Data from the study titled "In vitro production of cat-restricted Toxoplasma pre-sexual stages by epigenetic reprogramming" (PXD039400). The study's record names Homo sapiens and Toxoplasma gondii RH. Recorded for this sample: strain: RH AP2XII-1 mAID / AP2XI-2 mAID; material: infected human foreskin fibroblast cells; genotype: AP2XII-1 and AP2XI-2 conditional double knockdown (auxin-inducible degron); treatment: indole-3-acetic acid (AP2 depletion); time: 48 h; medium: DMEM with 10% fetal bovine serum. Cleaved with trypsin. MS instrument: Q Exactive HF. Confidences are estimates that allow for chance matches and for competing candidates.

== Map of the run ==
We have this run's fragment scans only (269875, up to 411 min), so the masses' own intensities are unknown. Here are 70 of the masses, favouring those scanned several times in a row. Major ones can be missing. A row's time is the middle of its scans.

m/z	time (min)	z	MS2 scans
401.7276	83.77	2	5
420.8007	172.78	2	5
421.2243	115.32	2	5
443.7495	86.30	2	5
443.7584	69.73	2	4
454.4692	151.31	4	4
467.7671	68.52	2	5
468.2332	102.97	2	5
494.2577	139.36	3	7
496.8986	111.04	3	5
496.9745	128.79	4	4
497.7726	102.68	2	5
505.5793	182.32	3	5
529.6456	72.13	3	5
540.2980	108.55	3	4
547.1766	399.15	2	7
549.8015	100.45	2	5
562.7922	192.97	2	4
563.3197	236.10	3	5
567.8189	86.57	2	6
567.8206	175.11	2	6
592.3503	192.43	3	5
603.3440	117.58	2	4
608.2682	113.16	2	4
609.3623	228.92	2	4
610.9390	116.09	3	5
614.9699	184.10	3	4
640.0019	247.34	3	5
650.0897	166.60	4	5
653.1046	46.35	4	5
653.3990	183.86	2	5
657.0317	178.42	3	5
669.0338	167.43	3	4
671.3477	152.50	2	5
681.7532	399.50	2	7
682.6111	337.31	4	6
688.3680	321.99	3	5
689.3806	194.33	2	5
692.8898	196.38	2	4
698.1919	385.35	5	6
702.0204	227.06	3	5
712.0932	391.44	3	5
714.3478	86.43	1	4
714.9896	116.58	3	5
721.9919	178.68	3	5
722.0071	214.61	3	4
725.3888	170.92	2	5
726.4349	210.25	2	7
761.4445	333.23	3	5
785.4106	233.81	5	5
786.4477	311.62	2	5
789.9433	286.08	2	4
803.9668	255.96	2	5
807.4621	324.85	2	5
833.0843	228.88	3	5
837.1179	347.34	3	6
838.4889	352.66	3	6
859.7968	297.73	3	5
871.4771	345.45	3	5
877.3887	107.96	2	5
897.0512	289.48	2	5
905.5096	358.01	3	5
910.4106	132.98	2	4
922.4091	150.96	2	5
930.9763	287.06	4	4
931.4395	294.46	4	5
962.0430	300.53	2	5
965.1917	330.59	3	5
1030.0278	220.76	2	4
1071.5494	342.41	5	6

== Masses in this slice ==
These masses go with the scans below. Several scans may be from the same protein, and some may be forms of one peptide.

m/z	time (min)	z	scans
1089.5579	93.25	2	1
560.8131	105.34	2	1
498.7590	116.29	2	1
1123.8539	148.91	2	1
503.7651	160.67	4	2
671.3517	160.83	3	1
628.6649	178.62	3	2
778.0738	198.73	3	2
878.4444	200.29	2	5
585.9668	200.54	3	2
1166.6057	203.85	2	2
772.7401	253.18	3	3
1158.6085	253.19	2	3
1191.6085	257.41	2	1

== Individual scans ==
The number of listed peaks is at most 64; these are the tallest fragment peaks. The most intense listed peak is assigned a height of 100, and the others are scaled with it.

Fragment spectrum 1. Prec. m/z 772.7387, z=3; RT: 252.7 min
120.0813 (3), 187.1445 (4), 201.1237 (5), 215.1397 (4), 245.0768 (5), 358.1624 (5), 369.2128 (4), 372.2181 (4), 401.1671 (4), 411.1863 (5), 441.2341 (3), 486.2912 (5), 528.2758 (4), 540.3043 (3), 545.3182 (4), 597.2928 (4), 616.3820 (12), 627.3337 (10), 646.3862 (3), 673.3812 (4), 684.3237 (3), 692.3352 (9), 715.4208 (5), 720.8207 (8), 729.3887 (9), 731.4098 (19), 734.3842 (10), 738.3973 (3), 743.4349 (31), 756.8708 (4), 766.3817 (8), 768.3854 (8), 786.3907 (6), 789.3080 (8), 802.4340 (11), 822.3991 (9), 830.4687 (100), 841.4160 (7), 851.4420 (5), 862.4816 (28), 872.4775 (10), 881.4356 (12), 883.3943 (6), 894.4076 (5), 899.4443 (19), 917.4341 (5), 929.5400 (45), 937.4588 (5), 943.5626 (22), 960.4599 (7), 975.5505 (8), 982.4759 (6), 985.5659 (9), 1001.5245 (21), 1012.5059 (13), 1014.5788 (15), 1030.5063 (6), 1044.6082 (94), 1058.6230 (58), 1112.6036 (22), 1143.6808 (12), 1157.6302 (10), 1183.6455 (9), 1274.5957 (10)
What it could be:
- TLTAVQDGMLEDIVSPTEIVGK: 0.99
From: 40S ribosomal protein S7 (BN1205_092410, B9PNL1, Toxoplasma gondii)
Labelled peaks: {"187.1445": "a2", "215.1397": "b2", "358.1624": "int LED", "369.2128": "b4-H2O", "372.2181": "y7^2", "441.2341": "int PTEI", "486.2912": "b5", "540.3043": "int PTEIV", "646.3862": "y6", "729.3887": "b7", "743.4349": "y7", "768.3854": "b8-H2O", "786.3907": "b8", "830.4687": "y8", "899.4443": "b9-H2O", "917.4341": "b9", "929.5400": "y9", "1012.5059": "b10-H2O", "1030.5063": "b10", "1157.6302": "y11", "1274.5957": "b12"}

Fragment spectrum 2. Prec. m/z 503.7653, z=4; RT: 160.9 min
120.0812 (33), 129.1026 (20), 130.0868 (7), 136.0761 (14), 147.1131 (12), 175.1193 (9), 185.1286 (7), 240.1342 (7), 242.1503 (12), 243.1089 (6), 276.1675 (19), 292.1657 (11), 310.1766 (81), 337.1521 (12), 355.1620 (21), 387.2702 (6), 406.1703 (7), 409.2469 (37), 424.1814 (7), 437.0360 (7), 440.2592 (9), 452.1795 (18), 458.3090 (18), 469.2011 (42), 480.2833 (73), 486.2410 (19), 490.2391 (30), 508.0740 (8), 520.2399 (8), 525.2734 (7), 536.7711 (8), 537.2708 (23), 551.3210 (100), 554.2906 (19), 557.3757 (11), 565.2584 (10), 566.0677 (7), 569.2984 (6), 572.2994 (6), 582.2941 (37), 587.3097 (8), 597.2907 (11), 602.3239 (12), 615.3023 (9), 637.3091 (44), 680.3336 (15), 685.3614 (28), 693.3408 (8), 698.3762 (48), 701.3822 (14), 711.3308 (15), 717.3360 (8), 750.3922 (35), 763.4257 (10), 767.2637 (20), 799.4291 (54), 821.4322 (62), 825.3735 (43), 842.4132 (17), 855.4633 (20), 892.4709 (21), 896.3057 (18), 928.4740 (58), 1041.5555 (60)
What it could be:
- QKDNIEDKLETFAAVYK: 0.99
From: 40S ribosomal protein S7 (BN1205_092410, B9PNL1, Toxoplasma gondii)
Labelled peaks: {"120.0812": "imm. F", "129.1026": "y1-H2O", "130.0868": "y1-NH3", "136.0761": "imm. Y", "147.1131": "y1", "240.1342": "b2-NH3", "242.1503": "int AAV", "276.1675": "y5^2", "292.1657": "y2-H2O", "310.1766": "y2", "355.1620": "b3-NH3", "409.2469": "y3", "469.2011": "b4-NH3", "480.2833": "y4", "486.2410": "b8^2", "551.3210": "y5", "582.2941": "b5-NH3", "698.3762": "y6", "711.3308": "b6-NH3", "799.4291": "y7", "825.3735": "b7-H2O", "928.4740": "y8", "1041.5555": "y9"}

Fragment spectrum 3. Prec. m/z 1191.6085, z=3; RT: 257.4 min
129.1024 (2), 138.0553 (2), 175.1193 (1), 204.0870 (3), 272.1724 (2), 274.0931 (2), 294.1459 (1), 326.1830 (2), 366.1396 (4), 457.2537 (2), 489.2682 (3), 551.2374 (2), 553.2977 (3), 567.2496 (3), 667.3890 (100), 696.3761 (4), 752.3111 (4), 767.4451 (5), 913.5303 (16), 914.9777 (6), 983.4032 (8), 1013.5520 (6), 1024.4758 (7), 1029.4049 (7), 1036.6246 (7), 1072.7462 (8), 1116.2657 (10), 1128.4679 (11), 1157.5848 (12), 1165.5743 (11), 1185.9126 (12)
What it could be: none found

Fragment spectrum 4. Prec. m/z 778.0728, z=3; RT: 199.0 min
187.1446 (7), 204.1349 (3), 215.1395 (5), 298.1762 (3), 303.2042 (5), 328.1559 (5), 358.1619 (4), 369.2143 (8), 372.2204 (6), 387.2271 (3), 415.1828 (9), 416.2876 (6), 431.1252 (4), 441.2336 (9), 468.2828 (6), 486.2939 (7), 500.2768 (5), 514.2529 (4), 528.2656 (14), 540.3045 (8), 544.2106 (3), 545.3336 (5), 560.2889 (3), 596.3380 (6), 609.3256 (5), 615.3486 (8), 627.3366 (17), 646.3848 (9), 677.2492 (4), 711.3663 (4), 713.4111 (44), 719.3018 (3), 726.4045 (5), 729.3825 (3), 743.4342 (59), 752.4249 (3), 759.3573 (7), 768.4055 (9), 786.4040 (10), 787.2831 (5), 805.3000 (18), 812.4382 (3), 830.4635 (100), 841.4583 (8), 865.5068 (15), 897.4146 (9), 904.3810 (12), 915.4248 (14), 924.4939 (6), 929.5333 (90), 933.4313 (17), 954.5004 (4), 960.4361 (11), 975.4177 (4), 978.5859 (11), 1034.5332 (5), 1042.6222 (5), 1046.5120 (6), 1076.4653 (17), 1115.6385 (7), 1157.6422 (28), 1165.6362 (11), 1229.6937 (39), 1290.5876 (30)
Compared with scan 1, the neutral mass is about 16.00 Da heavier. Shared peaks include scan 1's b7, b8, y6, y7, y7^2, y8, y9 and y11. Shifted by that mass: scan 1's b9 to 933.4313, b10 to 1046.5120, b12 to 1290.5876.
What it could be:
- TLTAVQDGM(+15.99)LEDIVSPTEIVGK: 0.99
From: 40S ribosomal protein S7 (BN1205_092410, B9PNL1, Toxoplasma gondii)
Labelled peaks: {"187.1446": "a2", "204.1349": "y2", "215.1395": "b2", "298.1762": "b3-H2O", "303.2042": "y3", "358.1619": "int LED", "369.2143": "b4-H2O", "372.2204": "y7^2", "387.2271": "b4", "415.1828": "int SPTE", "416.2876": "y4", "441.2336": "int PTEI", "468.2828": "b5-H2O", "486.2939": "b5", "540.3045": "int PTEIV", "545.3336": "y5", "596.3380": "b6-H2O", "646.3848": "y6", "711.3663": "b7-H2O", "726.4045": "y7-NH3", "729.3825": "b7", "743.4342": "y7", "786.4040": "b8", "830.4635": "y8", "915.4248": "b9-H2O", "929.5333": "y9", "933.4313": "b9", "1042.6222": "y10", "1046.5120": "b10", "1157.6422": "y11", "1290.5876": "b12"}

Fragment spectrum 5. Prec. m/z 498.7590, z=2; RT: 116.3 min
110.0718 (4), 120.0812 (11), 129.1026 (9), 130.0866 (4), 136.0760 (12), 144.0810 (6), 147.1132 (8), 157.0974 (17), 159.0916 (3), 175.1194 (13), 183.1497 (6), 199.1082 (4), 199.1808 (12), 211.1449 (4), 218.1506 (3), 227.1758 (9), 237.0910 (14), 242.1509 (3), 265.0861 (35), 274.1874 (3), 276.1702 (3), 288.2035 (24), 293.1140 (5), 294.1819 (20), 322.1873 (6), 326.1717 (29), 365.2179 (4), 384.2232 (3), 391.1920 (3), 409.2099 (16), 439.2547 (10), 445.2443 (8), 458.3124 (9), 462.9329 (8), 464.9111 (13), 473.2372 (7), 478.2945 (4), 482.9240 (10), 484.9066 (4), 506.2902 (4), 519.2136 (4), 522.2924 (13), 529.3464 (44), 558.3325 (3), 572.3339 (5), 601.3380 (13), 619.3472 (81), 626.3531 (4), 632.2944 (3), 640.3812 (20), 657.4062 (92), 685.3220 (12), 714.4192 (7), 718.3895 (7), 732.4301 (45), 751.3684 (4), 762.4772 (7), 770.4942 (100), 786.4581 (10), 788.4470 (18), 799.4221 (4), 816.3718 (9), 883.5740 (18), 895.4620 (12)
What it could be:
- TM(+31.99)LPLDFK: 0.90
From: 40S ribosomal protein S7 (BN1205_092410, B9PNL1, Toxoplasma gondii)
Labelled peaks: {"120.0812": "imm. F", "129.1026": "y1-H2O", "130.0866": "y1-NH3", "147.1132": "y1", "237.0910": "a2", "265.0861": "b2", "276.1702": "y2-H2O", "294.1819": "y2", "326.1717": "int PLD", "409.2099": "y3", "439.2547": "int LPLD", "473.2372": "int PLDF", "522.2924": "y4", "601.3380": "y5-H2O", "619.3472": "y5", "685.3220": "b6-H2O", "714.4192": "y6-H2O", "732.4301": "y6", "895.4620": "y7"}

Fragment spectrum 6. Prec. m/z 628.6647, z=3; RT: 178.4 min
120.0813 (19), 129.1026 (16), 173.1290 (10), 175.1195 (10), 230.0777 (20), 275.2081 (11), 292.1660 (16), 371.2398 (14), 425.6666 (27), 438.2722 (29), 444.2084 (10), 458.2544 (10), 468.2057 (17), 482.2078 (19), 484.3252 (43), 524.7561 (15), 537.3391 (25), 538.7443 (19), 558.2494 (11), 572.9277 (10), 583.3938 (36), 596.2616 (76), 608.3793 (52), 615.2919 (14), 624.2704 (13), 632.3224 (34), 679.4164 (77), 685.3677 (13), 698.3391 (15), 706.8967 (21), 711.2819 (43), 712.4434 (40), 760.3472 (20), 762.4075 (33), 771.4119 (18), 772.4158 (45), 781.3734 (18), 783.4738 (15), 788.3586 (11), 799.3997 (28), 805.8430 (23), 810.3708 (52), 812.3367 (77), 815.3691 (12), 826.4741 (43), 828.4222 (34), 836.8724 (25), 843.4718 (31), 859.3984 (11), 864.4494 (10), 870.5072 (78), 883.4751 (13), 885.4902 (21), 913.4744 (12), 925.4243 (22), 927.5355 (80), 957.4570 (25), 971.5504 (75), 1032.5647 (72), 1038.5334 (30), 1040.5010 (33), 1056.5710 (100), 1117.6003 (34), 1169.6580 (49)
What it could be:
- DNIEDKLETFAAVYKK: 0.99
From: 40S ribosomal protein S7 (BN1205_092410, B9PNL1, Toxoplasma gondii)
Labelled peaks: {"120.0813": "imm. F", "129.1026": "y1-H2O", "230.0777": "b2", "275.2081": "y2", "438.2722": "y3", "537.3391": "y4", "608.3793": "y5", "679.4164": "y6", "706.8967": "y12^2", "762.4075": "y13-H2O^2", "771.4119": "y13^2", "826.4741": "y7", "828.4222": "b7", "927.5355": "y8", "957.4570": "b8", "1040.5010": "b9-H2O", "1056.5710": "y9", "1169.6580": "y10"}
Probably co-isolated: TVNELQNLTSAEVIVPR [z=3] - y1 175.1195, y3 371.2398, b4 444.2084, y4 484.3252, y5 583.3938, y7 783.4738, b7 799.3997, y8 870.5072, y9 971.5504

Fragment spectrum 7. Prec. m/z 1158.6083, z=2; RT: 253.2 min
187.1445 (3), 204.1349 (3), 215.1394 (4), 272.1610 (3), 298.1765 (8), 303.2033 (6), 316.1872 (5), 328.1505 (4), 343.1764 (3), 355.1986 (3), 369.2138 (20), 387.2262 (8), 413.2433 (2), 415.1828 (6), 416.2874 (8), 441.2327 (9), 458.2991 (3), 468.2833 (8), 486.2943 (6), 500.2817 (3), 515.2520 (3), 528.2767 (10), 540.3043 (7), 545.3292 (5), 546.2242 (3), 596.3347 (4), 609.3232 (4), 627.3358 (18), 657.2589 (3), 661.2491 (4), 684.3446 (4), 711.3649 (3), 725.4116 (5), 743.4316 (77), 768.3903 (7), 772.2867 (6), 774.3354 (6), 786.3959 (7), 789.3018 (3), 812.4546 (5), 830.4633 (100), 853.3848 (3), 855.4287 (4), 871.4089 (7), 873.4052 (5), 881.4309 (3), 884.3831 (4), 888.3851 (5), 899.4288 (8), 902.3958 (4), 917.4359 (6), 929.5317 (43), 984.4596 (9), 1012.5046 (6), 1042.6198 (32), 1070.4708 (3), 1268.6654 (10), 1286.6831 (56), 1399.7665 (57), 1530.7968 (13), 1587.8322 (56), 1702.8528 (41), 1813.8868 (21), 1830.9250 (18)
Same neutral mass as scan 1, at another charge. The peaks in common include that scan's b2, b5, b8, b9, y7, y8 and y9.
What it could be:
- TLTAVQDGMLEDIVSPTEIVGK: 0.99
From: 40S ribosomal protein S7 (BN1205_092410, B9PNL1, Toxoplasma gondii)
Labelled peaks: {"187.1445": "a2", "204.1349": "y2", "215.1394": "b2", "272.1610": "int TAV", "298.1765": "b3-H2O", "303.2033": "y3", "316.1872": "b3", "328.1505": "int PTE", "369.2138": "b4-H2O", "387.2262": "b4", "415.1828": "int SPTE", "416.2874": "y4", "441.2327": "int PTEI", "458.2991": "a5", "468.2833": "b5-H2O", "486.2943": "b5", "540.3043": "int PTEIV", "545.3292": "y5", "596.3347": "b6-H2O", "711.3649": "b7-H2O", "725.4116": "y7-H2O", "743.4316": "y7", "768.3903": "b8-H2O", "786.3959": "b8", "812.4546": "y8-H2O", "830.4633": "y8", "899.4288": "b9-H2O", "917.4359": "b9", "929.5317": "y9", "1012.5046": "b10-H2O", "1042.6198": "y10", "1268.6654": "y12-H2O", "1286.6831": "y12", "1399.7665": "y13", "1530.7968": "y14", "1587.8322": "y15", "1702.8528": "y16", "1813.8868": "y17-NH3", "1830.9250": "y17"}

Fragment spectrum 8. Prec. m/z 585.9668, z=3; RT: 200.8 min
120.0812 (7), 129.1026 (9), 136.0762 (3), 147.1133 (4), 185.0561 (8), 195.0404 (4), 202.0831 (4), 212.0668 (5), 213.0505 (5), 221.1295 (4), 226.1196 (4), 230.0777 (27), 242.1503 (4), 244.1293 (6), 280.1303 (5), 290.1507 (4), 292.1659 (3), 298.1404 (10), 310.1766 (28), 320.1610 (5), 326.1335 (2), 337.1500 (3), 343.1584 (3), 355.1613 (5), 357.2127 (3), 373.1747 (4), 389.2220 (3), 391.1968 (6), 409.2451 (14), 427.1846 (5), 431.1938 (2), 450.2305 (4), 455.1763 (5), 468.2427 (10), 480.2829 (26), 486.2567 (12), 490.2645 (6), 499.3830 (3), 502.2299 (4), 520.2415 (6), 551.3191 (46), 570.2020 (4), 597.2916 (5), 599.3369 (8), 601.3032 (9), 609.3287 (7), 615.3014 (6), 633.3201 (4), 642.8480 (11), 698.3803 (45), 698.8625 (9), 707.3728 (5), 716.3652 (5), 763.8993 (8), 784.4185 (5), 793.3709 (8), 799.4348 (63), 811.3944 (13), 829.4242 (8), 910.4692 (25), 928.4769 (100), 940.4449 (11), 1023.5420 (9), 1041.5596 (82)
Against scan 6, this peptide measures about 128.09 Da lighter. Shared peaks include that scan's b2. Shifted by that mass: scan 6's y2 to 147.1133 (y1 here), y3 to 310.1766 (y2 here), y4 to 409.2451 (y3 here), y5 to 480.2829 (y4 here), y6 to 551.3191 (y5 here).
What it could be:
- DNIEDKLETFAAVYK: 0.99
From: 40S ribosomal protein S7 (BN1205_092410, B9PNL1, Toxoplasma gondii)
Labelled peaks: {"120.0812": "imm. F", "129.1026": "y1-H2O", "136.0762": "imm. Y", "147.1133": "y1", "202.0831": "a2", "212.0668": "b2-H2O", "213.0505": "b2-NH3", "230.0777": "b2", "242.1503": "int AAV", "244.1293": "int DK", "290.1507": "int FAA", "292.1659": "y2-H2O", "310.1766": "y2", "320.1610": "int TFA", "326.1335": "b3-NH3", "343.1584": "b3", "355.1613": "int EDK-H2O", "357.2127": "int DKL", "373.1747": "int EDK", "389.2220": "int FAAV", "391.1968": "int TFAA", "409.2451": "y3", "455.1763": "b4-NH3", "480.2829": "y4", "486.2567": "int IEDK", "551.3191": "y5", "570.2020": "b5-NH3", "642.8480": "y11^2", "698.3803": "y6", "698.8625": "y12-NH3^2", "707.3728": "y12^2", "763.8993": "y13^2", "799.4348": "y7", "811.3944": "b7-NH3", "910.4692": "y8-H2O", "928.4769": "y8", "1023.5420": "y9-H2O", "1041.5596": "y9"}

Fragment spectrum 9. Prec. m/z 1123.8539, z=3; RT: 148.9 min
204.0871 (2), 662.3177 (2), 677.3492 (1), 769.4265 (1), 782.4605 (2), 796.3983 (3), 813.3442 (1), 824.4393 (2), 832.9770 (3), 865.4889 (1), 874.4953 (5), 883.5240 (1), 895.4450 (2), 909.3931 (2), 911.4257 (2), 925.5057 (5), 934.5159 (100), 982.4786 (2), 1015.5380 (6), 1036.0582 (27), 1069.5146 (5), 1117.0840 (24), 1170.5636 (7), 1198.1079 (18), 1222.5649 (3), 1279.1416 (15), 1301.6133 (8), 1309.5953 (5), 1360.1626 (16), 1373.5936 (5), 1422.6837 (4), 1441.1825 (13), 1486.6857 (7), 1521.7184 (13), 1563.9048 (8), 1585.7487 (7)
What it could be: no peptide assigned

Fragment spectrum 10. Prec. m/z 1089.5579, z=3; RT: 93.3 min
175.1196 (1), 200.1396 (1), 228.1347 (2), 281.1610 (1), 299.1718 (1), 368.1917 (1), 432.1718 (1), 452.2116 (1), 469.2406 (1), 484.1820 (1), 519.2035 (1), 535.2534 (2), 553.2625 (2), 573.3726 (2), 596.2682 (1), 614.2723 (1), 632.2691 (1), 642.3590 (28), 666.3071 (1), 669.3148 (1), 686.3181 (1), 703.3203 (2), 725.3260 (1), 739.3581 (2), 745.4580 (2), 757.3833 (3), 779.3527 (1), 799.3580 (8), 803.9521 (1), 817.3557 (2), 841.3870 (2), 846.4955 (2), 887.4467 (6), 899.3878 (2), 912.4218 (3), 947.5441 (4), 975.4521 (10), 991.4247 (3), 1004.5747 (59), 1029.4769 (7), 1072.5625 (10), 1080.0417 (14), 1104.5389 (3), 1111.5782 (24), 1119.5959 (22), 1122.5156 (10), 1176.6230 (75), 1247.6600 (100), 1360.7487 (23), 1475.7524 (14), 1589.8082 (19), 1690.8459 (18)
What it could be: no reliable match

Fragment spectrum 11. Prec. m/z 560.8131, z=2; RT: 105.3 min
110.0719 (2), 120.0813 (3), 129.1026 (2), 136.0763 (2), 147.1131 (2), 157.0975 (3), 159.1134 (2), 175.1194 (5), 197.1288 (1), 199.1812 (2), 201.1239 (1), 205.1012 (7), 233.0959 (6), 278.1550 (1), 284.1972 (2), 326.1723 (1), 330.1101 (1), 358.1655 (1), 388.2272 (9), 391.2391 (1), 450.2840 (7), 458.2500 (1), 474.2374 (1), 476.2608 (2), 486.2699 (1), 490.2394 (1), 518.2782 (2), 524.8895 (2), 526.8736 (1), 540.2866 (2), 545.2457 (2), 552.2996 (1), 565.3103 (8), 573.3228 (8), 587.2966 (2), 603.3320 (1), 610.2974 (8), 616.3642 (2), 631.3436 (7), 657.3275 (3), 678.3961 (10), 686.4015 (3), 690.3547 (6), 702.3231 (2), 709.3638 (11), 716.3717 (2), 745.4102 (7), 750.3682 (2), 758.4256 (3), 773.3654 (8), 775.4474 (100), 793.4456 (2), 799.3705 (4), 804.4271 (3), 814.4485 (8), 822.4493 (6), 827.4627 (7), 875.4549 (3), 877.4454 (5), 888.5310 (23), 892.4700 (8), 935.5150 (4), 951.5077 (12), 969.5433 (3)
What it could be:
- TMLPLDFKR: 0.99
From: 40S ribosomal protein S7 (BN1205_092410, B9PNL1, Toxoplasma gondii)
Labelled peaks: {"120.0813": "imm. F", "175.1194": "y1", "205.1012": "a2", "233.0959": "b2", "326.1723": "int PLD", "388.2272": "y6^2", "450.2840": "y3", "552.2996": "precursor-NH3^2", "565.3103": "y4", "678.3961": "y5", "758.4256": "y6-NH3", "775.4474": "y6", "888.5310": "y7"}

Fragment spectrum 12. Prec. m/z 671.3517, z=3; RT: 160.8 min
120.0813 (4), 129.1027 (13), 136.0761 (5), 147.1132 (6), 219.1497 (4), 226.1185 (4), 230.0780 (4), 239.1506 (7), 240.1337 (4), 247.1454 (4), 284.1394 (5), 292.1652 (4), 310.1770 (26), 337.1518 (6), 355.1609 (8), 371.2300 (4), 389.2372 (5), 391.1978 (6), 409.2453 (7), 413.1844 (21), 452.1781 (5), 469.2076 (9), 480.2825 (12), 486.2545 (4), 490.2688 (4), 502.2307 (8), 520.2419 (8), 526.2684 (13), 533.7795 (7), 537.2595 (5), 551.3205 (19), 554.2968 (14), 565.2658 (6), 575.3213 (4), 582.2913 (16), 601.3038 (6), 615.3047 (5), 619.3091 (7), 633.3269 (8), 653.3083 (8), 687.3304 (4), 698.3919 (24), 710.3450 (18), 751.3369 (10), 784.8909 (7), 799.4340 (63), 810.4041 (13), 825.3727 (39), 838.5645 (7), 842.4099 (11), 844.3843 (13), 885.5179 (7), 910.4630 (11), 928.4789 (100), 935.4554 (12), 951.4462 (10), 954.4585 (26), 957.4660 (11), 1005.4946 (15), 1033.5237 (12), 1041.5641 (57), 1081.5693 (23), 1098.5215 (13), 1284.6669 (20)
The same neutral mass as scan 2, in a different charge state and at about the same time. Shared peaks include scan 2's y2, y3, y4, y5, y6, y7, y8 and y9.
What it could be:
- QKDNIEDKLETFAAVYK: 0.99
From: 40S ribosomal protein S7 (BN1205_092410, B9PNL1, Toxoplasma gondii)
Labelled peaks: {"120.0813": "imm. F", "129.1027": "y1-H2O", "136.0761": "imm. Y", "147.1132": "y1", "230.0780": "int DN", "239.1506": "b2-H2O", "240.1337": "b2-NH3", "292.1652": "y2-H2O", "310.1770": "y2", "355.1609": "b3-NH3", "371.2300": "int KLE", "391.1978": "int TFAA", "409.2453": "y3", "469.2076": "b4-NH3", "480.2825": "y4", "486.2545": "int IEDK", "533.7795": "b9-H2O^2", "551.3205": "y5", "582.2913": "b5-NH3", "698.3919": "y6", "710.3450": "b6-H2O", "799.4340": "y7", "825.3727": "b7-H2O", "910.4630": "y8-H2O", "928.4789": "y8", "954.4585": "b8-NH3", "1041.5641": "y9"}

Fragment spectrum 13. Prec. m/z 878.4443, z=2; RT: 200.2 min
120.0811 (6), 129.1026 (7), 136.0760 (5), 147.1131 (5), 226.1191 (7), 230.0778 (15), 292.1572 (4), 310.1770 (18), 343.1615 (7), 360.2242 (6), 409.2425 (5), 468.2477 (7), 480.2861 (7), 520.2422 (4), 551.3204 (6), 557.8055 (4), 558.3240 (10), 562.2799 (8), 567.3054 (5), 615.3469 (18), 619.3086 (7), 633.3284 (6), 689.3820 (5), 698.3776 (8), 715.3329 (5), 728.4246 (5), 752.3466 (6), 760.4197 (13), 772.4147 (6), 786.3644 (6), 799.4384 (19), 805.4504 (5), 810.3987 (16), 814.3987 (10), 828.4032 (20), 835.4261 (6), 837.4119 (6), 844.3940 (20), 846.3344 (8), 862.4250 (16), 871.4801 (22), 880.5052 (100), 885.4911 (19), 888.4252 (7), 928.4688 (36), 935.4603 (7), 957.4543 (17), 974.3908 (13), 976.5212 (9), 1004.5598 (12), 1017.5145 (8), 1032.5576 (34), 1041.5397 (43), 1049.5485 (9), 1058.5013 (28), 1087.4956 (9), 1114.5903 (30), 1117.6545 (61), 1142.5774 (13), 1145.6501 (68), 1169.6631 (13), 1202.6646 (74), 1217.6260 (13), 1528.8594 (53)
Same neutral mass as scan 8, in a different charge state. Shared peaks include scan 8's y1, y2, y3, y4, y5, y6, y7 and y8.
What it could be:
- DNIEDKLETFAAVYK: 0.99
From: 40S ribosomal protein S7 (BN1205_092410, B9PNL1, Toxoplasma gondii)
Labelled peaks: {"120.0811": "imm. F", "129.1026": "y1-H2O", "136.0760": "imm. Y", "147.1131": "y1", "230.0778": "b2", "310.1770": "y2", "343.1615": "b3", "409.2425": "y3", "480.2861": "y4", "551.3204": "y5", "698.3776": "y6", "715.3329": "b6", "799.4384": "y7", "810.3987": "b7-H2O", "828.4032": "b7", "928.4688": "y8", "957.4543": "b8", "1058.5013": "b9", "1169.6631": "y10"}

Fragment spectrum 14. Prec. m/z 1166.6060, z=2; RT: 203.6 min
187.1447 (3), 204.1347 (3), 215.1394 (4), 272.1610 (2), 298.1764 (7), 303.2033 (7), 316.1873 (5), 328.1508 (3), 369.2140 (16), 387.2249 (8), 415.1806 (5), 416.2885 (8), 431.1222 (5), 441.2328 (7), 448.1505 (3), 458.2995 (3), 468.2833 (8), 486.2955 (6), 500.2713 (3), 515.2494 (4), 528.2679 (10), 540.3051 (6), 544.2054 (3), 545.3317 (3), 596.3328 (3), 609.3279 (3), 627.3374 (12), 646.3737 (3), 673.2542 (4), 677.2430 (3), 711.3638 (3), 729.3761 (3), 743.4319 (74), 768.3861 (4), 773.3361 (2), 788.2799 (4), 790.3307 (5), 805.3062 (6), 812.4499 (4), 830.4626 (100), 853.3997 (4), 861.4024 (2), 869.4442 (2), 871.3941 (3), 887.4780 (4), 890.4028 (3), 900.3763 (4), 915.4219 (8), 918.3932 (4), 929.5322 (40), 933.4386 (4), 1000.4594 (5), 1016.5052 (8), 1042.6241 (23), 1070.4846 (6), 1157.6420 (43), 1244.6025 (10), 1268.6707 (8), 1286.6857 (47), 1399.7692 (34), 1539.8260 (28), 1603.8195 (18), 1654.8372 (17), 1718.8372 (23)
Same neutral mass as scan 4, in a different charge state, but 5 min later. Shared peaks include that scan's y4, y5, y6, y7, y8, y9, y10 and y11.
What it could be:
- TLTAVQDGM(+15.99)LEDIVSPTEIVGK: 0.99
From: 40S ribosomal protein S7 (BN1205_092410, B9PNL1, Toxoplasma gondii)
Labelled peaks: {"187.1447": "a2", "204.1347": "y2", "215.1394": "b2", "272.1610": "int TAV", "298.1764": "b3-H2O", "303.2033": "y3", "316.1873": "b3", "328.1508": "int PTE", "369.2140": "b4-H2O", "387.2249": "b4", "415.1806": "int SPTE", "416.2885": "y4", "441.2328": "int PTEI", "448.1505": "int QDGM(+15.99)", "458.2995": "a5", "468.2833": "b5-H2O", "486.2955": "b5", "540.3051": "int PTEIV", "545.3317": "y5", "646.3737": "y6", "711.3638": "b7-H2O", "729.3761": "b7", "743.4319": "y7", "768.3861": "b8-H2O", "812.4499": "y8-H2O", "830.4626": "y8", "869.4442": "b9-CH4SO", "915.4219": "b9-H2O", "929.5322": "y9", "933.4386": "b9", "1042.6241": "y10", "1157.6420": "y11", "1268.6707": "y12-H2O", "1286.6857": "y12", "1399.7692": "y13", "1539.8260": "y15-CH4SO", "1603.8195": "y15"}

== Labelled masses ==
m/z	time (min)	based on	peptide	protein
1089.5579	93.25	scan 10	unlabelled	-
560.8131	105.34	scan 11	TMLPLDFKR	40S ribosomal protein S7 (B9PNL1)
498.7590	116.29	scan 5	TM(+31.99)LPLDFK	40S ribosomal protein S7 (B9PNL1)
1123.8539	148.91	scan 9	unlabelled	-
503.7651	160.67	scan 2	QKDNIEDKLETFAAVYK	40S ribosomal protein S7 (B9PNL1)
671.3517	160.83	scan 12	QKDNIEDKLETFAAVYK	40S ribosomal protein S7 (B9PNL1)
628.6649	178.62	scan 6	DNIEDKLETFAAVYKK	40S ribosomal protein S7 (B9PNL1)
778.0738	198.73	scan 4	TLTAVQDGM(+15.99)LEDIVSPTEIVGK	40S ribosomal protein S7 (B9PNL1)
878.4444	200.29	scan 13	DNIEDKLETFAAVYK	40S ribosomal protein S7 (B9PNL1)
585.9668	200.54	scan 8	DNIEDKLETFAAVYK	40S ribosomal protein S7 (B9PNL1)
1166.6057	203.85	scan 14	TLTAVQDGM(+15.99)LEDIVSPTEIVGK	40S ribosomal protein S7 (B9PNL1)
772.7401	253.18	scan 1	TLTAVQDGMLEDIVSPTEIVGK	40S ribosomal protein S7 (B9PNL1)
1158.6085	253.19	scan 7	TLTAVQDGMLEDIVSPTEIVGK	40S ribosomal protein S7 (B9PNL1)
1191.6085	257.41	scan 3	unlabelled	-

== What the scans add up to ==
- Scans 1, 2, 4, 5, 6, 7, 8, 11, 12, 13 and 14: 6 peptides of 40S ribosomal protein S7 (BN1205_092410, B9PNL1, Toxoplasma gondii). These scans cover residues 102-110, 121-142 and 164-181 of its 196 residues.